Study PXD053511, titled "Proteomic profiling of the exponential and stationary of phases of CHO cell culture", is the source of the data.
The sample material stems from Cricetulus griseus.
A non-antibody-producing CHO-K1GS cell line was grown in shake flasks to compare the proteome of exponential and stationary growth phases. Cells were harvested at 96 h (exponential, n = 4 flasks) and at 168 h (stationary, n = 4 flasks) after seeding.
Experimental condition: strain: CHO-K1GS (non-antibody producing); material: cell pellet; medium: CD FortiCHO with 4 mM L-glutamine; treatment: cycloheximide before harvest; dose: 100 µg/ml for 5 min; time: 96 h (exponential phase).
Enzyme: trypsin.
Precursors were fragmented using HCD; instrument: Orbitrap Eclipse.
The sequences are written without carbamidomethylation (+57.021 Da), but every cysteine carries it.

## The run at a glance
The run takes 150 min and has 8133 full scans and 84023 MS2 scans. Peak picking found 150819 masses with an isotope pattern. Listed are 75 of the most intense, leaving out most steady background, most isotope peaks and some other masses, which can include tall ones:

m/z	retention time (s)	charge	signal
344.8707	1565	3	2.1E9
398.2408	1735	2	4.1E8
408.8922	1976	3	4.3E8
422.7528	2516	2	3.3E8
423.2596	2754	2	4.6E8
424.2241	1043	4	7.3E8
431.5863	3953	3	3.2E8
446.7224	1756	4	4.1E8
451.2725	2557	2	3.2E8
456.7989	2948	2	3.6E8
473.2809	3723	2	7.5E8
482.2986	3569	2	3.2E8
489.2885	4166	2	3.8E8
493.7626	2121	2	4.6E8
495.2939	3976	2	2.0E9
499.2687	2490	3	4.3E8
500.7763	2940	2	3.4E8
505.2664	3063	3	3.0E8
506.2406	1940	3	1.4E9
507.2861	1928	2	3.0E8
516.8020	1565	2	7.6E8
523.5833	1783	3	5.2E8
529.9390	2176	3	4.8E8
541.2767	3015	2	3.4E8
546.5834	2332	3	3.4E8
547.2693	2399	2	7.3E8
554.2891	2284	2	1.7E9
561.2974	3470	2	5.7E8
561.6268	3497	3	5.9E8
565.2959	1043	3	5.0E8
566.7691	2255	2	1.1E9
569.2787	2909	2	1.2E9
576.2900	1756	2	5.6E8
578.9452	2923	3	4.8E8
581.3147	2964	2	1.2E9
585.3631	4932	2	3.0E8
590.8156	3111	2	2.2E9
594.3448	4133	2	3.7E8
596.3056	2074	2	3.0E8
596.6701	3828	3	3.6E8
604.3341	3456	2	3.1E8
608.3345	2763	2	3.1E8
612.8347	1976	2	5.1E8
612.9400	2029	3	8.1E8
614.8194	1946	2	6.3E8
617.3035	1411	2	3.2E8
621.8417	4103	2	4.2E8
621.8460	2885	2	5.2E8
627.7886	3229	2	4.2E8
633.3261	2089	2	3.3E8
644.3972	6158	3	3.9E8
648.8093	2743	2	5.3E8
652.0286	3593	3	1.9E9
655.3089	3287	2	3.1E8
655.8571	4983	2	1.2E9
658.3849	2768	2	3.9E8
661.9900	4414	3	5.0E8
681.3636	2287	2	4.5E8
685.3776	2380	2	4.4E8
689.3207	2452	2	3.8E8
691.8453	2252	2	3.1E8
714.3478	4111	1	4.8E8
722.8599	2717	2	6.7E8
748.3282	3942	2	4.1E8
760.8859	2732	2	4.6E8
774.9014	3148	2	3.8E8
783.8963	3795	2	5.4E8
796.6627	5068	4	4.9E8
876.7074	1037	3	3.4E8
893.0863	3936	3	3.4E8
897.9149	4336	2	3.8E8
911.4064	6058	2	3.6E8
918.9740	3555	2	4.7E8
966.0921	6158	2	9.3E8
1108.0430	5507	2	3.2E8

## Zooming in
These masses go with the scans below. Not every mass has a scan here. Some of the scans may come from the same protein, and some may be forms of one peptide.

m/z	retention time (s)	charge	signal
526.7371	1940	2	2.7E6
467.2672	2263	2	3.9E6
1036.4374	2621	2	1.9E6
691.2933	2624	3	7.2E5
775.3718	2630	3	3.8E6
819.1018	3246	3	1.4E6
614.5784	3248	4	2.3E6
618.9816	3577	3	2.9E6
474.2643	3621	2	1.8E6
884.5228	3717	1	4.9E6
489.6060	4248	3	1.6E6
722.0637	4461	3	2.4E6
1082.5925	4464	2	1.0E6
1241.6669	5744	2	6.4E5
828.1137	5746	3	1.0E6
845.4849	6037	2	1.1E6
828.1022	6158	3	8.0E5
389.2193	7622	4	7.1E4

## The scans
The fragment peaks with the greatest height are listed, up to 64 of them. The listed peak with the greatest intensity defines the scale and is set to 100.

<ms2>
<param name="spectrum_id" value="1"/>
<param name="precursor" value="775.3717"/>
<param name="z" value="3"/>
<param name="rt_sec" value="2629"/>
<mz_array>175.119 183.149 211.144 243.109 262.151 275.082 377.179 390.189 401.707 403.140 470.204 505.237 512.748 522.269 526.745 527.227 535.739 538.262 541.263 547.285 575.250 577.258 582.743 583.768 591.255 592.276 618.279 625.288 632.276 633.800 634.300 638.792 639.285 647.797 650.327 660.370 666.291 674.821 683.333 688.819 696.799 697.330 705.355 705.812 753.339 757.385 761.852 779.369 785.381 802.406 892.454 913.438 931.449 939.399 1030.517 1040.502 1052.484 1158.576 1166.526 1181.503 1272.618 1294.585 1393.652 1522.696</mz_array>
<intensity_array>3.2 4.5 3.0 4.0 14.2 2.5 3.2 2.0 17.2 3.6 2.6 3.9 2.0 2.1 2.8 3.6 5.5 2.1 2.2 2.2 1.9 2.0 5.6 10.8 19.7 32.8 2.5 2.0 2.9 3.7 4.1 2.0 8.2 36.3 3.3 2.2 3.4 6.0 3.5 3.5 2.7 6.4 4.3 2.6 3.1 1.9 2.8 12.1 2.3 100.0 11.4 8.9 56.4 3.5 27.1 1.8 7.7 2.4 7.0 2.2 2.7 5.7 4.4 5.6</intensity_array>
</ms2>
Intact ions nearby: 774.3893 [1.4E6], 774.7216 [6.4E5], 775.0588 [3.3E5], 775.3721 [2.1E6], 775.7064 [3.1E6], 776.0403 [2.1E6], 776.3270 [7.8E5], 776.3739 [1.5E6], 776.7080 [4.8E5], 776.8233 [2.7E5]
Marked peaks: 175.119 y1 +R, 262.151 y2 +S, 377.179 y3 +D, 505.237 y4 +Q, 705.355 y6 +LS, 802.406 y7 +P, 401.707 y7^2+, 931.449 y8 +E, 1030.517 y9 +V, 1158.576 y10 +Q, 1272.618 y11 +N, 211.144 b2 +IP, 522.269 b5 +SSH, 650.327 b6 +Q, 779.369 b7 +E, 390.189 b7^2+, 892.454 b8 +L, 1052.484 b9 +C, 526.745 b9^2+, 1166.526 b10 +N, 583.768 b10^2+, 1294.585 b11 +Q, 647.797 b11^2+, 1393.652 b12 +V, 697.330 b12^2+, 1522.696 b13 +E, 761.852 b13^2+, 785.381 y7-NH3, 913.438 y8-H2O, 638.792 b11-H2O^2+, 639.285 b11-NH3^2+, 688.819 b12-NH3^2+, 753.339 b13-NH3^2+, 183.149 a2, 243.109 int NQ, 275.082 int CN, 403.140 int CNQ, 541.263 int PLSQD
Putative peptide: IPSSHQELCNQVEPLSQDSR
ID confidence: very strong
From: MLV-related proviral Env polyprotein-like (LOC113834402, A0A9J7FFQ6)

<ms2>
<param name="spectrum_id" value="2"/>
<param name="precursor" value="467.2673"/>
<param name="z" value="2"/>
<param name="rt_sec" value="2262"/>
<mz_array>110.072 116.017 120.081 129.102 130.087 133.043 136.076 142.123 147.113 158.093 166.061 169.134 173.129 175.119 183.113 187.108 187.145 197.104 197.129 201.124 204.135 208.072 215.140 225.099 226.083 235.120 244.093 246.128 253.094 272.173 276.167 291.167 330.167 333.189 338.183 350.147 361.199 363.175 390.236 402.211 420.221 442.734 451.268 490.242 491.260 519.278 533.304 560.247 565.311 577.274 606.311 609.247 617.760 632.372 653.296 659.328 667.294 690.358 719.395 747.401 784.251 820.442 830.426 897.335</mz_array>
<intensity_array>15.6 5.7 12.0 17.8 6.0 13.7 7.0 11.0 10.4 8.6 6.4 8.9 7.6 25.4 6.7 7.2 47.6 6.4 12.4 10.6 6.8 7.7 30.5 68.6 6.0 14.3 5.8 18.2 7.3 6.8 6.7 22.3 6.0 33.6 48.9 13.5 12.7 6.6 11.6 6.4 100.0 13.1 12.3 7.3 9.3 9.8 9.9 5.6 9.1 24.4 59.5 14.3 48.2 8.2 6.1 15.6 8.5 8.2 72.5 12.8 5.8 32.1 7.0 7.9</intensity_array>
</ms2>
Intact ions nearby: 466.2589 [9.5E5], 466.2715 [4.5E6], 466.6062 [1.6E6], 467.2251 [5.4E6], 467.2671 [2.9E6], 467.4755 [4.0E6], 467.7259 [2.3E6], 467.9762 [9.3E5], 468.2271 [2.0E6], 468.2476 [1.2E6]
Marked peaks: 147.113 y1 +K, 204.135 y2 +G, 291.167 y3 +S, 390.236 y4 +V, 519.278 y5 +E, 606.311 y6 +S, 719.395 y7 +L, 820.442 y8 +T, 215.140 b2 +LT, 129.102 y1-H2O, 130.087 y1-NH3, 187.108 y2-NH3, 402.211 y8-NH3^2+, 197.129 b2-H2O, 187.145 a2, 330.167 int LSE
Putative peptide: LTLSEVSGK
ID confidence: weak
Close rivals: LTISEVSGK [weak]
These differ only by I and L, which have the same mass.
From: MLV-related proviral Env polyprotein-like (LOC113834402, A0A9J7FFQ6)

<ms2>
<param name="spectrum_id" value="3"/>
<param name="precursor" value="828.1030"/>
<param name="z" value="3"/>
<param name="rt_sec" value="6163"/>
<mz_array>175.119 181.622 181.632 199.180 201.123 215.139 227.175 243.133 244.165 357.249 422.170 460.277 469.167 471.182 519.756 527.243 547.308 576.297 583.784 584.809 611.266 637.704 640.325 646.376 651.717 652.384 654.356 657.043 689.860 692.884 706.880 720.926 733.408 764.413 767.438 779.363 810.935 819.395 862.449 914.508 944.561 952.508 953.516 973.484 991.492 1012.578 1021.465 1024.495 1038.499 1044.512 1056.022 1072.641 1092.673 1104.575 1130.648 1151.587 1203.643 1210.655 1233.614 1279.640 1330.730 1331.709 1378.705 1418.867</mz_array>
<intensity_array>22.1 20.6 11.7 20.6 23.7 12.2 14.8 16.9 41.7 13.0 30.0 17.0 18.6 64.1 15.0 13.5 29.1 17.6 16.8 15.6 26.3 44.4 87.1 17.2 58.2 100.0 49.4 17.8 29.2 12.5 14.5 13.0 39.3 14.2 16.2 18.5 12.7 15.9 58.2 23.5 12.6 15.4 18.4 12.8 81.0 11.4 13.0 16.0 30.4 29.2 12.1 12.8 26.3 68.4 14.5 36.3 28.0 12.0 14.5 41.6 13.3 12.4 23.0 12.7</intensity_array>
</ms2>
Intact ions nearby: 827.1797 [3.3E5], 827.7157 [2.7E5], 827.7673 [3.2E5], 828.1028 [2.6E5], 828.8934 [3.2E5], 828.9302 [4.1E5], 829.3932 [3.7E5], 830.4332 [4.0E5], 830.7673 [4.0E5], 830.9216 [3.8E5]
Marked peaks: 460.277 y4, 547.308 y5 +S, 646.376 y6 +V, 733.408 y7 +S, 862.449 y8 +E, 991.492 y9 +E, 1104.575 y10 +L, 1203.643 y11 +V, 1331.709 y12 +Q, 227.175 b2 +LL, 1038.499 b9, 519.756 b9^2+, 1151.587 b10 +I, 576.297 b10^2+, 1279.640 b11 +Q, 640.325 b11^2+, 1378.705 b12 +V, 689.860 b12^2+, 973.484 y9-H2O, 1056.022 y19-NH3^2+, 199.180 a2, 215.139 int LE-CO, 243.133 int LE
Putative peptide: LLQQAMHTDIQVLEESVSALEK
ID confidence: very strong
From: MLV-related proviral Env polyprotein-like (LOC113834402, A0A9J7FFQ6)

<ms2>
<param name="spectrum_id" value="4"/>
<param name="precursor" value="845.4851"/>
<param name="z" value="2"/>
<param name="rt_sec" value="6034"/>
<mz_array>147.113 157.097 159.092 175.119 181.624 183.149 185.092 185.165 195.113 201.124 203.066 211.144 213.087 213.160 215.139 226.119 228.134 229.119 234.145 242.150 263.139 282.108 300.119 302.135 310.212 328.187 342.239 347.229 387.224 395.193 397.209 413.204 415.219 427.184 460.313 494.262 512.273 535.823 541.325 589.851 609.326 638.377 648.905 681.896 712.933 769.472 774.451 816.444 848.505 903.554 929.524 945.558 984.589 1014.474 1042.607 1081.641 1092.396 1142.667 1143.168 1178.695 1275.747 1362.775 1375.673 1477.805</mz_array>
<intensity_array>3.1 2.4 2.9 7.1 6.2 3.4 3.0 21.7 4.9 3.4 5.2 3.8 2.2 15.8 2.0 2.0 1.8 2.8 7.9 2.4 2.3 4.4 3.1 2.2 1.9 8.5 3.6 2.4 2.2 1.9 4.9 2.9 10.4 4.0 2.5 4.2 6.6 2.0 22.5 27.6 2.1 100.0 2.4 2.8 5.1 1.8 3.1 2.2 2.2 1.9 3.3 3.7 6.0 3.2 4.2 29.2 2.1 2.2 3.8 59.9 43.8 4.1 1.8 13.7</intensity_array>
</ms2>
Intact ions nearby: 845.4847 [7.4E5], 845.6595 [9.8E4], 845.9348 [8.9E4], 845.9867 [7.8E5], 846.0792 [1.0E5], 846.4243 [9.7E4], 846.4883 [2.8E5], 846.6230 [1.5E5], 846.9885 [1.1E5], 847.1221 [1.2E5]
Marked peaks: 147.113 y1 +K, 234.145 y2 +S, 347.229 y3 +I, 460.313 y4 +L, 774.451 y6 +WQ, 984.589 y8 +PL, 1081.641 y9 +P, 541.325 y9^2+, 1178.695 y10 +P, 589.851 y10^2+, 1275.747 y11 +P, 638.377 y11^2+, 1362.775 y12 +S, 681.896 y12^2+, 1477.805 y13 +D, 213.160 b2 +LV, 328.187 b3 +D, 415.219 b4 +S, 512.273 b5 +P, 609.326 b6 +P, 397.209 b4-H2O, 494.262 b5-H2O, 185.165 a2, 387.224 a4, 157.097 int SP-CO, 183.149 int PL-CO, 185.092 int SP, 195.113 int PP, 201.124 int IS, 203.066 int DS, 211.144 int PL, 242.150 int QL, 282.108 int DSP-H2O, 300.119 int DSP, 302.135 int VDS, 159.092 immonium W
Putative peptide: LVDSPPPPLWQLISK
ID confidence: very strong
From: Ubiquitin-like protein 4A (Ubl4a, A0A9J7GJS3)

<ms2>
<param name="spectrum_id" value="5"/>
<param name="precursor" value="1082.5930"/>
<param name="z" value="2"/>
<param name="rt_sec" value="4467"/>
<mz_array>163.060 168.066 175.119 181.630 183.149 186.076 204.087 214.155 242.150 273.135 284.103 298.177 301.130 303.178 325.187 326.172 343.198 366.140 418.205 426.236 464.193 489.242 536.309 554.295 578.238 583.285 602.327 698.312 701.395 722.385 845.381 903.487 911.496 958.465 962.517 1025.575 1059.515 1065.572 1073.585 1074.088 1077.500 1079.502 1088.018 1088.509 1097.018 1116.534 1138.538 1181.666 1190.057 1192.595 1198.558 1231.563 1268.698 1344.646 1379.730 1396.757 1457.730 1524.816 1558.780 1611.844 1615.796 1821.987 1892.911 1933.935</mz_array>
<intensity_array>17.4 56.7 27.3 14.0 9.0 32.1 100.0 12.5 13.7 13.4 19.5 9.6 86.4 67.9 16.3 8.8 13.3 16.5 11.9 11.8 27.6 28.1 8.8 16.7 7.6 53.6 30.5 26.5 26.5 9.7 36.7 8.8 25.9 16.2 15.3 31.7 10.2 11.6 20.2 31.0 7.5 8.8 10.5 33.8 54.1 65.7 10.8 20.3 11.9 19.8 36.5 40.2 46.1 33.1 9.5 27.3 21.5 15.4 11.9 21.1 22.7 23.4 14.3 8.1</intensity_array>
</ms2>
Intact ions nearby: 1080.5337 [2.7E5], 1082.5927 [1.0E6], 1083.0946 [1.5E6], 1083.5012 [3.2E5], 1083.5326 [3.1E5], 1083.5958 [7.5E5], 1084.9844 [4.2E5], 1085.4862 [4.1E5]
Marked peaks: 175.119 y1 +R, 303.178 y2 +Q, 418.205 y3 +D, 489.242 y4 +A, 602.327 y5 +I, 701.395 y6 +V, 1025.575 y9 +PNI, 1181.666 y11 +VG, 1268.698 y12 +S, 1396.757 y13 +Q, 1524.816 y14 +Q, 1611.844 y15 +S, 1821.987 y17 +PL, 911.496 y17^2+, 242.150 b2 +QI, 343.198 b3 +T, 1379.730 y13-NH3, 325.187 b3-H2O, 326.172 b3-NH3, 536.309 b5-NH3, 214.155 a2, 1073.585 p-H2O^2+, 1074.088 p-NH3^2+, 298.177 int PLS, 426.236 int PLSQ, 554.295 int PLSQQ
Putative peptide: QITPLSQQSVGPNIVIADQR
ID confidence: very strong
From: MLV-related proviral Env polyprotein-like (LOC113834402, A0A9J7FFQ6)

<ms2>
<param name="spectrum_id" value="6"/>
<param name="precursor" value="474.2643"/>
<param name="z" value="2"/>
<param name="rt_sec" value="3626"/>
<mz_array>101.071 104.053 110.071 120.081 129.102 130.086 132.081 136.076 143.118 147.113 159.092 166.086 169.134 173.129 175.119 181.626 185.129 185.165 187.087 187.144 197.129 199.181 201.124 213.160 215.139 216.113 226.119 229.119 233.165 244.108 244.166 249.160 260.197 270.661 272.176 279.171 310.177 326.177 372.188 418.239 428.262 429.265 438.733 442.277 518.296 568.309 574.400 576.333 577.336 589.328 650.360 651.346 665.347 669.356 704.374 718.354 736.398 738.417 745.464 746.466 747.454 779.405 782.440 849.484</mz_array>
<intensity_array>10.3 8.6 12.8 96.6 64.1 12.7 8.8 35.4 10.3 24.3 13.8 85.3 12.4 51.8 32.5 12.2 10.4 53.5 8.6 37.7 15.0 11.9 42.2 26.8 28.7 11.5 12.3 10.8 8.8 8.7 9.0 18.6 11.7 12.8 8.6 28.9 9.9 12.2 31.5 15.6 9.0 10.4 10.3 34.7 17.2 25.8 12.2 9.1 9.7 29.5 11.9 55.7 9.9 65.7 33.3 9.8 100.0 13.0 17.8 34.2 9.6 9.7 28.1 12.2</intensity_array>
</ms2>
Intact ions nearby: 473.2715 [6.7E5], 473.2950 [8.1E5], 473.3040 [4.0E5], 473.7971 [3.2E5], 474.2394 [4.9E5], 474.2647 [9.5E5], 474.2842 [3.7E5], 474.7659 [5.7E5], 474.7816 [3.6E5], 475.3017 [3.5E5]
Marked peaks: 166.086 y1 +F, 279.171 y2 +L, 372.188 b4, 568.309 b6 +PV, 669.356 b7 +T, 782.440 b8 +L, 226.119 b5-H2O^2+, 651.346 b7-H2O, 326.177 b7-H2O^2+, 101.071 a2, 120.081 immonium F
Putative peptide: AGKDPVTLF
ID confidence: very strong
From: MLV-related proviral Env polyprotein-like (LOC113834402, A0A9J7FFQ6)

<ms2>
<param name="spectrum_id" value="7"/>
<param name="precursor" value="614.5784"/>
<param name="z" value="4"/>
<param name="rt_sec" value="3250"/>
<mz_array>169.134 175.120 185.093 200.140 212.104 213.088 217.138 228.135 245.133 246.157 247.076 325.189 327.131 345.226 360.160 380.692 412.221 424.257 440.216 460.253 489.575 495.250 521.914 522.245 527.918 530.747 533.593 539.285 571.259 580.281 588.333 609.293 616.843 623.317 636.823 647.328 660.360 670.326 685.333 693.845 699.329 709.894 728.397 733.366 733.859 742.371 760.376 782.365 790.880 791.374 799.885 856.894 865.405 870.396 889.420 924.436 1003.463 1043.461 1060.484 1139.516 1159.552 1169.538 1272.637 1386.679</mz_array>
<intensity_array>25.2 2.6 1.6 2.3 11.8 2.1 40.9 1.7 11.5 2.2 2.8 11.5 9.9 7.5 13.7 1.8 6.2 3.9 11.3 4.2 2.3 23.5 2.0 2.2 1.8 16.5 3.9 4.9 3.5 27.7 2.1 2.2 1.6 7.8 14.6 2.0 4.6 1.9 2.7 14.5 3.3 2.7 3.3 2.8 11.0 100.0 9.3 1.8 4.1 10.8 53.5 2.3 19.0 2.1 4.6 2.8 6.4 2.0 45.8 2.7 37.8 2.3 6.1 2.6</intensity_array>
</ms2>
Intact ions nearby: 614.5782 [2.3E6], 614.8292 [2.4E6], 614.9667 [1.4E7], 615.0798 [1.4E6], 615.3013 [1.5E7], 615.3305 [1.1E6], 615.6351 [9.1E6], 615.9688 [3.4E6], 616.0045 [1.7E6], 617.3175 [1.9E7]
Marked peaks: 588.333 y11^2+, 616.843 y12^2+ +G, 660.360 y13^2+ +S, 709.894 y14^2+ +V, 647.328 b6, 924.436 b8 +YN
Putative peptide: NHPALNYNIVSGPPTHNIVVNGK
ID confidence: strong
From: Serine palmitoyltransferase 1 (SPTLC1, O54695)
Further peaks fit a co-eluting peptide: IMDPNIVGNEHYDVAR/3 at m/z 614.97, with 175.120 y1, 245.133 b2, 246.157 y2, 345.226 y3, 360.160 b3, 460.253 y4, 571.259 b5, 623.317 y5, 760.376 y6, 889.420 y7, 1003.463 y8, 1060.484 y9, 1159.552 y10, 1272.637 y11, 1386.679 y12

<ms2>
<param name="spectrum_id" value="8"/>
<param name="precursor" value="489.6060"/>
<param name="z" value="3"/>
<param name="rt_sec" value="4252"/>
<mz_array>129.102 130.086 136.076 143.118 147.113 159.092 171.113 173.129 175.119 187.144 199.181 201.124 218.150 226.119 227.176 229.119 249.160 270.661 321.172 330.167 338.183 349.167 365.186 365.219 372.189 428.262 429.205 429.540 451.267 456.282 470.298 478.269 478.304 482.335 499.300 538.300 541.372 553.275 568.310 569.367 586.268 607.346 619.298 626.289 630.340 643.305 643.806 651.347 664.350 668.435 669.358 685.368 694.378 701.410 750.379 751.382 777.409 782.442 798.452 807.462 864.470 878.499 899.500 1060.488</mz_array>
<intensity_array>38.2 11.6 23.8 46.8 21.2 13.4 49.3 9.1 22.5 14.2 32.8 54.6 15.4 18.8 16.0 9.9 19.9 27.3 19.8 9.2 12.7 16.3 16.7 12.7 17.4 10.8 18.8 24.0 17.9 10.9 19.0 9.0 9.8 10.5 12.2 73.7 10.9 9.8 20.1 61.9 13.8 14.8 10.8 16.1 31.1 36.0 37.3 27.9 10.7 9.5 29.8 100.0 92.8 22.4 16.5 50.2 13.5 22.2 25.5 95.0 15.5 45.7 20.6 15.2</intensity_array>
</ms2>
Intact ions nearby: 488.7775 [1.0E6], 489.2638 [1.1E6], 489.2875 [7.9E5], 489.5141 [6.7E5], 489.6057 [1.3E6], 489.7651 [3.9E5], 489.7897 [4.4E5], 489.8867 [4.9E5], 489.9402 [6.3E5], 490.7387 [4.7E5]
Against scan 6, the neutral mass is about 519.28 Da heavier. The peaks in common include that scan's b4, b6, b7 and b8. Shifted by that mass: that scan's y1 to 685.368 (y5 here), y2 to 798.452 (y6 here).
Marked peaks: 175.119 y1 +R, 338.183 y2 +Y, 451.267 y3 +L, 538.300 y4 +S, 685.368 y5 +F, 798.452 y6 +L, 899.500 y7 +T, 372.189 b4, 568.310 b6 +PV, 669.358 b7 +T, 782.442 b8 +L, 226.119 b5-H2O^2+, 651.347 b7-H2O, 136.076 immonium Y
Putative peptide: AGKDPVTLFSLYR
ID confidence: very strong
From: MLV-related proviral Env polyprotein-like (LOC113834402, A0A9J7FFQ6)
Further peaks fit a co-eluting peptide: VAISELFAK/2 at m/z 489.29, with 147.113 y1, 171.113 b2, 218.150 y2, 365.219 y3, 478.304 y4, 607.346 y5, 694.378 y6, 807.462 y7, 878.499 y8

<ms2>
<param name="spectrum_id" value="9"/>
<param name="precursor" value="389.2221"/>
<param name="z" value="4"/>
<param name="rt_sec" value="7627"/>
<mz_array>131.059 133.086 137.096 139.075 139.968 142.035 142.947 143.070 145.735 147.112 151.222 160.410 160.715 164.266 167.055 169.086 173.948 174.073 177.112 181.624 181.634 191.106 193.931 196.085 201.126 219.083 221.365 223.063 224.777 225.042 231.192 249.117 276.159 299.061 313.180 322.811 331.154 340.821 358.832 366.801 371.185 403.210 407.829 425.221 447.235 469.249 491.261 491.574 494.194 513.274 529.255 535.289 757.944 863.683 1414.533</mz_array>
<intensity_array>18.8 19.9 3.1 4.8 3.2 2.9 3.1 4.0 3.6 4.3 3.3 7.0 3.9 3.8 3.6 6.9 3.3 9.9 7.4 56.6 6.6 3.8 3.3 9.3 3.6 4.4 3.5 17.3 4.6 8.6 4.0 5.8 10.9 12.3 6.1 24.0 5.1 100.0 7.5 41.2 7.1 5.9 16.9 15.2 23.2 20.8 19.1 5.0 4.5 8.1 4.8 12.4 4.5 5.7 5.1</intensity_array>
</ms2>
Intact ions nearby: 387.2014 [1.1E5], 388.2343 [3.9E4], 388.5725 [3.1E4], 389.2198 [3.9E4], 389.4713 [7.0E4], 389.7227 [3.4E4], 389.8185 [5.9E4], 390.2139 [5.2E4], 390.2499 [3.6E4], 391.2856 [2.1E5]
Marked peaks: none made
Putative peptide: no reliable match

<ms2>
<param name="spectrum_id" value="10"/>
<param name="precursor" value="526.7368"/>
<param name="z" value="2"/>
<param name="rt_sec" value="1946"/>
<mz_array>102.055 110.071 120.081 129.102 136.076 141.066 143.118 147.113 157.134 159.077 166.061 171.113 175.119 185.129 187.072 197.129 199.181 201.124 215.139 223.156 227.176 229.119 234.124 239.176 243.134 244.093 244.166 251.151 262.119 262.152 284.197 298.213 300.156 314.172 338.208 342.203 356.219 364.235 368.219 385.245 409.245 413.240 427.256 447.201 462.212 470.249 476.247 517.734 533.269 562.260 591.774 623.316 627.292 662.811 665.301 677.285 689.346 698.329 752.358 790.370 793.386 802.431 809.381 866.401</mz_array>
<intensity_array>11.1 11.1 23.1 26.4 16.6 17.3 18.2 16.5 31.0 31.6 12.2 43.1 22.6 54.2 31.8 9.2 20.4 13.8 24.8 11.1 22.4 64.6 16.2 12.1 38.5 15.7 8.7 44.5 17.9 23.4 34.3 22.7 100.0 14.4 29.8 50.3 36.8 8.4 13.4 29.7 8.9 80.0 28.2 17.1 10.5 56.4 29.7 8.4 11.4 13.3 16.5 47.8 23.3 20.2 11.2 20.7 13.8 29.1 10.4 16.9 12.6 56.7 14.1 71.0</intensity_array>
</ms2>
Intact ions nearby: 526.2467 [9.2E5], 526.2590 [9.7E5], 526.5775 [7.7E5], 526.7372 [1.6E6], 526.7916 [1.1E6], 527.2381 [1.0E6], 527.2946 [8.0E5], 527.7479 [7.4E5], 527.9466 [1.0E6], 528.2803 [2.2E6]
Marked peaks: 175.119 y1 +R, 476.247 y4 +SVD, 623.316 y5 +F, 752.358 y6 +E, 809.381 y7 +G, 866.401 y8 +G, 187.072 b2 +GE, 244.093 b3 +G, 159.077 a2, 517.734 p-H2O^2+, 102.055 immonium E, 120.081 immonium F
Putative peptide: GEGGEFSVDR
ID confidence: strong

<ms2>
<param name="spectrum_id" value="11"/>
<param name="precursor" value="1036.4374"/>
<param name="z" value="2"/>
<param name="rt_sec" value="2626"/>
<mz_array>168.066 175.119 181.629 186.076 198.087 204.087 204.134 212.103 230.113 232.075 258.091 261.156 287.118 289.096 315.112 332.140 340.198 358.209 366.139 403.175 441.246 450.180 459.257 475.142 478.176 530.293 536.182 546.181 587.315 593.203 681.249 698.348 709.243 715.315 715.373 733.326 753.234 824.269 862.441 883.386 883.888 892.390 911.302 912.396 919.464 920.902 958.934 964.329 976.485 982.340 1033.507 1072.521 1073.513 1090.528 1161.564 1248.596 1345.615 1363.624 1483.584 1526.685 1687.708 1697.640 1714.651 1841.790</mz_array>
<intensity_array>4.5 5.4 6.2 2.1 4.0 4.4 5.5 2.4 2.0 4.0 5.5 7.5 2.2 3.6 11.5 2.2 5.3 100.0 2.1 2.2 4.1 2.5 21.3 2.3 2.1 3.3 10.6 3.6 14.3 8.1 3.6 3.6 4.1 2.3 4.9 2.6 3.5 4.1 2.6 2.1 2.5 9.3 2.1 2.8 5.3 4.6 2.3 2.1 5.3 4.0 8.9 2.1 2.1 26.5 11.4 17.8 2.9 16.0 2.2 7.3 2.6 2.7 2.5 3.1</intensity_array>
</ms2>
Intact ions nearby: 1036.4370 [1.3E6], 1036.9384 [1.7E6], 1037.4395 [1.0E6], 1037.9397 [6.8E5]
Marked peaks: 204.134 y2 +GK, 261.156 y3 +G, 358.209 y4 +P, 459.257 y5 +T, 530.293 y6 +A, 587.315 y7 +G, 715.373 y8 +Q, 862.441 y9 +F, 919.464 y10 +G, 976.485 y11 +G, 1033.507 y12 +G, 1090.528 y13 +G, 1161.564 y14 +A, 1248.596 y15 +S, 1363.624 y16 +D, 1526.685 y17 +Y, 892.390 y19^2+ +PC, 920.902 y20^2+ +G, 232.075 b2 +AC, 289.096 b3 +G, 546.181 b5 +PC, 709.243 b6 +Y, 824.269 b7 +D, 911.302 b8 +S, 982.340 b9 +A, 1714.651 b18, 340.198 y4-H2O, 441.246 y5-H2O, 698.348 y8-NH3, 1072.521 y13-H2O, 1345.615 y16-H2O, 883.386 y19-H2O^2+, 964.329 b9-H2O, 1697.640 b18-NH3, 681.249 a6, 212.103 int PGG, 230.113 int GAT, 258.091 int PC, 315.112 int CGP, 475.142 int CGPC, 478.176 int GPCY, 536.182 int PCYD, 883.888 y19-H2O^2+ iso1
Putative peptide: ACGPCYDSAGGGGFQGATPGGK
ID confidence: very strong
From: MLV-related proviral Env polyprotein-like (LOC113834402, A0A9J7FFQ6)

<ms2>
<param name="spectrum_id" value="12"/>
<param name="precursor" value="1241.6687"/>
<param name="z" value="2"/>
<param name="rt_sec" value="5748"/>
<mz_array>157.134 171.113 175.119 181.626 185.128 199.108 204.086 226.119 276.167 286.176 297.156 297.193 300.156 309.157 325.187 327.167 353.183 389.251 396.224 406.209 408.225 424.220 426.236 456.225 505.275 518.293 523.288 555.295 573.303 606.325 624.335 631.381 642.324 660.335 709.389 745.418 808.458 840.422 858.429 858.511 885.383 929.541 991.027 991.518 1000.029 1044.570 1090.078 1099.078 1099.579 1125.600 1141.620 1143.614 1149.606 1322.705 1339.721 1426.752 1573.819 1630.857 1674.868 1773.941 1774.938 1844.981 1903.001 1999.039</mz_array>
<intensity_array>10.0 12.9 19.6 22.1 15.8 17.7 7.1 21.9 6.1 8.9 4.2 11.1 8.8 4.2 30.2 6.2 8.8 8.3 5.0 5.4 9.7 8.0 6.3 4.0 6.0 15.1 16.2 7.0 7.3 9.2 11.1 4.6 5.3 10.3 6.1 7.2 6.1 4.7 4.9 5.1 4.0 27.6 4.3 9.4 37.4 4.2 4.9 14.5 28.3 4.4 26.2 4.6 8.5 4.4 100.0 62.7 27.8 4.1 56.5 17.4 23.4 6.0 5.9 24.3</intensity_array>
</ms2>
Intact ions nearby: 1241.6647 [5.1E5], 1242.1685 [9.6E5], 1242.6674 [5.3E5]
Marked peaks: 175.119 y1 +R, 276.167 y2 +T, 389.251 y3 +I, 518.293 y4 +E, 631.381 y5 +I, 745.418 y6 +N, 858.511 y7 +L, 929.541 y8 +A, 1044.570 y9 +D, 1141.620 y10 +P, 1339.721 y12 +PT, 1426.752 y13 +S, 1573.819 y14 +F, 1674.868 y15 +T, 1773.941 y16 +V, 1844.981 y17 +A, 1999.039 y19 +PG, 1000.029 y19^2+, 1099.078 y21^2+ +PT, 1149.606 y22^2+ +T, 185.128 b2 +AI, 286.176 b3 +T, 709.389 b8, 808.458 b9 +V, 1143.614 b12 +TFS, 1322.705 y12-NH3, 991.027 y19-H2O^2+, 991.518 y19-NH3^2+, 1090.078 y21-H2O^2+, 1125.600 b12-H2O, 157.134 a2, 171.113 int AV, 199.108 int TP, 226.119 int PGA, 300.156 int TPT, 325.187 int PGAV, 327.167 int TPGA, 353.183 int PTPG, 424.220 int PTPGA, 426.236 int PGAVT, 523.288 int PTPGAV, 573.303 int PGAVTF, 624.335 int PDALNI, 1099.579 y21^2+ iso1, 1774.938 y16 iso1
Putative peptide: AITPTPGAVTFSPTPDALNIEITR
ID confidence: very strong
From: MLV-related proviral Env polyprotein-like (LOC113834402, A0A9J7FFQ6)

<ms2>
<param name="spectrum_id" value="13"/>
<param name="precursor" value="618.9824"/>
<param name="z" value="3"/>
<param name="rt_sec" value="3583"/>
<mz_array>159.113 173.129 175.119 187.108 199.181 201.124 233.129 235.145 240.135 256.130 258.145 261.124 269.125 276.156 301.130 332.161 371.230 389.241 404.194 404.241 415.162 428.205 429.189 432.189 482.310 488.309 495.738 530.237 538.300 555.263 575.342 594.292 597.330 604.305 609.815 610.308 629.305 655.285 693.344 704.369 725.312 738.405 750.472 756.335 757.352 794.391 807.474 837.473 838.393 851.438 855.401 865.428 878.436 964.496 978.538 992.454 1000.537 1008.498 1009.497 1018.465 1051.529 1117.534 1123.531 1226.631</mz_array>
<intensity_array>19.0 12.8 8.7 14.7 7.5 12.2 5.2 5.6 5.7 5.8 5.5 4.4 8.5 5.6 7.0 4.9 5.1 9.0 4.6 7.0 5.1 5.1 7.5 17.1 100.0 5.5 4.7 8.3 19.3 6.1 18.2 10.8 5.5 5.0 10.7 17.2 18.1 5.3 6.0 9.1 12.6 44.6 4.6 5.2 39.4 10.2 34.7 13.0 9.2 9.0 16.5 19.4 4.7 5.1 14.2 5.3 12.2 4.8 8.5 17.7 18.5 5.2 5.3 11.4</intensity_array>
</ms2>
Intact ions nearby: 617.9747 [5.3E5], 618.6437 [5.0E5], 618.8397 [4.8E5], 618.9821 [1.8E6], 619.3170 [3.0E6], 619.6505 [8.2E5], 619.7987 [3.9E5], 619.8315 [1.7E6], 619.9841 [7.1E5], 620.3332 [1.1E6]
Marked peaks: 276.156 y2 +EK, 389.241 y3 +L, 488.309 y4 +V, 575.342 y5 +S, 738.405 y6 +Y, 837.473 y7 +V, 1000.537 y8 +Y, 1226.631 y10 +PE, 878.436 y14^2+, 201.124 b2 +VT, 629.305 b5 +YHQ, 855.401 b7 +PE, 428.205 b7^2+, 1018.465 b8 +Y, 1117.534 b9 +V, 258.145 y2-H2O, 371.230 y3-H2O, 173.129 a2, 429.189 int YHQ, 530.237 int TYHQ
Putative peptide: VTYHQPEYVYSVLEK
ID confidence: very strong
From: MLV-related proviral Env polyprotein-like (LOC113834402, A0A9J7FFQ6)
Further peaks fit a co-eluting peptide: YPGNPLDPPLR/2 at m/z 619.83, with 175.119 y1, 261.124 b2, 432.189 b4, 482.310 y4, 757.352 b7, 807.474 y7, 978.538 y9

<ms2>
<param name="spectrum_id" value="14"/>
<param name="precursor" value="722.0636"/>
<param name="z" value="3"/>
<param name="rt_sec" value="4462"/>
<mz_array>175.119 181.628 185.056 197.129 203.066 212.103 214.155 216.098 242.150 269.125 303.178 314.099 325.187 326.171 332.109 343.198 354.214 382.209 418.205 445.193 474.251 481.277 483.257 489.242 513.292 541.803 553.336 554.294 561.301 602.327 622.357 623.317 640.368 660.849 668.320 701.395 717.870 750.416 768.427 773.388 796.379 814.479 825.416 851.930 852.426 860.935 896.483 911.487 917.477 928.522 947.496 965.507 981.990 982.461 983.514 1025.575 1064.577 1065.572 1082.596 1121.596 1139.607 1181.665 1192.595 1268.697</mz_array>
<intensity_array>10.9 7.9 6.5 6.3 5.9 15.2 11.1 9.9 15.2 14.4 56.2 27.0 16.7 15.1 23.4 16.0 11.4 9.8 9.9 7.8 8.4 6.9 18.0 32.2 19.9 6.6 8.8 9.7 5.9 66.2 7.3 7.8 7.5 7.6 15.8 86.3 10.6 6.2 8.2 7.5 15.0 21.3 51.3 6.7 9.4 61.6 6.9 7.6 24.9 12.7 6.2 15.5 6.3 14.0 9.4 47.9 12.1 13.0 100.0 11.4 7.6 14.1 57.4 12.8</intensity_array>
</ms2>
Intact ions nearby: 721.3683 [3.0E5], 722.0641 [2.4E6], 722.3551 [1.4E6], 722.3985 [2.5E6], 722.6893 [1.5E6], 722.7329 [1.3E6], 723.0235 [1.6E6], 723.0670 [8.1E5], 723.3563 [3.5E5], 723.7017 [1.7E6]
Same neutral mass as scan 5, in a different charge state and at about the same time. Shared peaks include scan 5's y3, y4, y5, y6, y9, y11, y12 and y17^2+.
Marked peaks: 175.119 y1 +R, 303.178 y2 +Q, 418.205 y3 +D, 489.242 y4 +A, 602.327 y5 +I, 701.395 y6 +V, 814.479 y7 +I, 928.522 y8 +N, 1025.575 y9 +P, 513.292 y9^2+, 541.803 y10^2+ +G, 1181.665 y11 +V, 1268.697 y12 +S, 911.487 y17^2+, 242.150 b2 +QI, 343.198 b3 +T, 553.336 b5 +PL, 640.368 b6 +S, 768.427 b7 +Q, 896.483 b8 +Q, 983.514 b9 +S, 1139.607 b11 +VG, 325.187 b3-H2O, 326.171 b3-NH3, 622.357 b6-H2O, 750.416 b7-H2O, 965.507 b9-H2O, 1064.577 b10-H2O, 1121.596 b11-H2O, 214.155 a2, 1082.596 p^2+, 212.103 int PN, 216.098 int SQ, 269.125 int GPN, 382.209 int GPNI, 554.294 int PLSQQ, 1065.572 b10-H2O iso1
Putative peptide: QITPLSQQSVGPNIVIADQR
ID confidence: very strong
From: MLV-related proviral Env polyprotein-like (LOC113834402, A0A9J7FFQ6)
Further peaks fit a co-eluting peptide: DSELASQNKPLWQCYLGR/3 at m/z 722.35, with 203.066 b2, 332.109 b3, 445.193 b4, 668.320 y5, 796.379 y6, 982.461 y7, 1192.595 y9

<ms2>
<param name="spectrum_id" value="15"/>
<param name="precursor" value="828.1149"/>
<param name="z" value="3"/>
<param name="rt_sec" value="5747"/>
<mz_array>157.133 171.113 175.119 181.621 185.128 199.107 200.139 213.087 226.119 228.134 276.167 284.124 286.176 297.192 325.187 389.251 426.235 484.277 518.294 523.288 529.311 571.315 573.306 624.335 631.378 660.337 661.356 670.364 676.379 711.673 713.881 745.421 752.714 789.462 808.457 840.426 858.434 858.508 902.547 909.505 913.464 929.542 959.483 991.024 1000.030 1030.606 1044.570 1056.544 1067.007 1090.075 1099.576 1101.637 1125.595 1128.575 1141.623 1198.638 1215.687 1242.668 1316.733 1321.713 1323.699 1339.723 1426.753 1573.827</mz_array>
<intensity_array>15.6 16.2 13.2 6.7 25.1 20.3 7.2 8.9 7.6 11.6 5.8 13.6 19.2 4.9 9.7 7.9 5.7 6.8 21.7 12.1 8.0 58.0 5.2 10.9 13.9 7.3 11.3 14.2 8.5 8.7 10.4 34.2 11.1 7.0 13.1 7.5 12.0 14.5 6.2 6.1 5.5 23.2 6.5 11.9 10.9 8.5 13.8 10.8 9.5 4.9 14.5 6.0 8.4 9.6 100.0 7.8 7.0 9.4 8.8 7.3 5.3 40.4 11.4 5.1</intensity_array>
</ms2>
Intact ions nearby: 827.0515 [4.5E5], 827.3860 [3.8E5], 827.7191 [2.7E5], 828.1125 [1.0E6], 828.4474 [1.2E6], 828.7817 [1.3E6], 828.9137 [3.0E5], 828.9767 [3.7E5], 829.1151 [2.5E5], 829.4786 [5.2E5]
Same neutral mass as scan 12, in a different charge state and at about the same time. Recurring here: that scan's y7, y8, y9, y10, y12, y13, y14 and y19^2+.
Marked peaks: 175.119 y1 +R, 276.167 y2 +T, 389.251 y3 +I, 518.294 y4 +E, 631.378 y5 +I, 745.421 y6 +N, 858.508 y7 +L, 929.542 y8 +A, 1044.570 y9 +D, 1141.623 y10 +P, 571.315 y10^2+, 1242.668 y11 +T, 1339.723 y12 +P, 670.364 y12^2+, 1426.753 y13 +S, 713.881 y13^2+, 1573.827 y14 +F, 1000.030 y19^2+, 185.128 b2 +AI, 286.176 b3 +T, 484.277 b5 +PT, 808.457 b9, 909.505 b10 +T, 1321.713 y12-H2O, 661.356 y12-H2O^2+, 991.024 y19-H2O^2+, 1090.075 y21-H2O^2+, 1125.595 b12-H2O, 1323.699 b14-H2O, 157.133 a2, 171.113 int AV, 199.107 int TP, 213.087 int PD, 226.119 int PGA, 284.124 int PDA, 325.187 int PGAV, 426.235 int PGAVT, 523.288 int PTPGAV, 573.306 int PGAVTF, 624.335 int PDALNI
Putative peptide: AITPTPGAVTFSPTPDALNIEITR
ID confidence: very strong
From: MLV-related proviral Env polyprotein-like (LOC113834402, A0A9J7FFQ6)
Further peaks fit a co-eluting peptide: GGLLTNAQLLFGPTVR/2 at m/z 828.98, with 228.134 b3, 529.311 y5, 676.379 y6, 789.462 y7, 902.547 y8, 1030.606 y9, 1101.637 y10, 1215.687 y11, 1316.733 y12

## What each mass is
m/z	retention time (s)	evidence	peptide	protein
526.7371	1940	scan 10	GEGGEFSVDR	-
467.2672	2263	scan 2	LTLSEVSGK (I or L uncertain)	MLV-related proviral Env polyprotein-like (A0A9J7FFQ6)
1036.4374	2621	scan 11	ACGPCYDSAGGGGFQGATPGGK	MLV-related proviral Env polyprotein-like (A0A9J7FFQ6)
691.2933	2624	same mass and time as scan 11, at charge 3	ACGPCYDSAGGGGFQGATPGGK	MLV-related proviral Env polyprotein-like (A0A9J7FFQ6)
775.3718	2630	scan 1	IPSSHQELCNQVEPLSQDSR	MLV-related proviral Env polyprotein-like (A0A9J7FFQ6)
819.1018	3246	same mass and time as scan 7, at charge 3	NHPALNYNIVSGPPTHNIVVNGK	SPTLC1
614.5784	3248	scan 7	NHPALNYNIVSGPPTHNIVVNGK	SPTLC1
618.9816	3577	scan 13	VTYHQPEYVYSVLEK	MLV-related proviral Env polyprotein-like (A0A9J7FFQ6)
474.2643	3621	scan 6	AGKDPVTLF	MLV-related proviral Env polyprotein-like (A0A9J7FFQ6)
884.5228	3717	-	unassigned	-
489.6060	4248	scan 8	AGKDPVTLFSLYR	MLV-related proviral Env polyprotein-like (A0A9J7FFQ6)
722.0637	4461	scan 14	QITPLSQQSVGPNIVIADQR	MLV-related proviral Env polyprotein-like (A0A9J7FFQ6)
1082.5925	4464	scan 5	QITPLSQQSVGPNIVIADQR	MLV-related proviral Env polyprotein-like (A0A9J7FFQ6)
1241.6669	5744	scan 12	AITPTPGAVTFSPTPDALNIEITR	MLV-related proviral Env polyprotein-like (A0A9J7FFQ6)
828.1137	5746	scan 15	AITPTPGAVTFSPTPDALNIEITR	MLV-related proviral Env polyprotein-like (A0A9J7FFQ6)
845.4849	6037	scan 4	LVDSPPPPLWQLISK	Ubl4a
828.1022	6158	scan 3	LLQQAMHTDIQVLEESVSALEK	MLV-related proviral Env polyprotein-like (A0A9J7FFQ6)
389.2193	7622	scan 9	unassigned	-

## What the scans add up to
- Scans 1, 2, 3, 5, 6, 8, 11, 12, 13, 14 and 15: 9 peptides of MLV-related proviral Env polyprotein-like (LOC113834402, A0A9J7FFQ6). These scans cover residues 172-193, 223-255, 271-294, 363-371, 378-397, 438-452 and 496-517 of its 659 residues.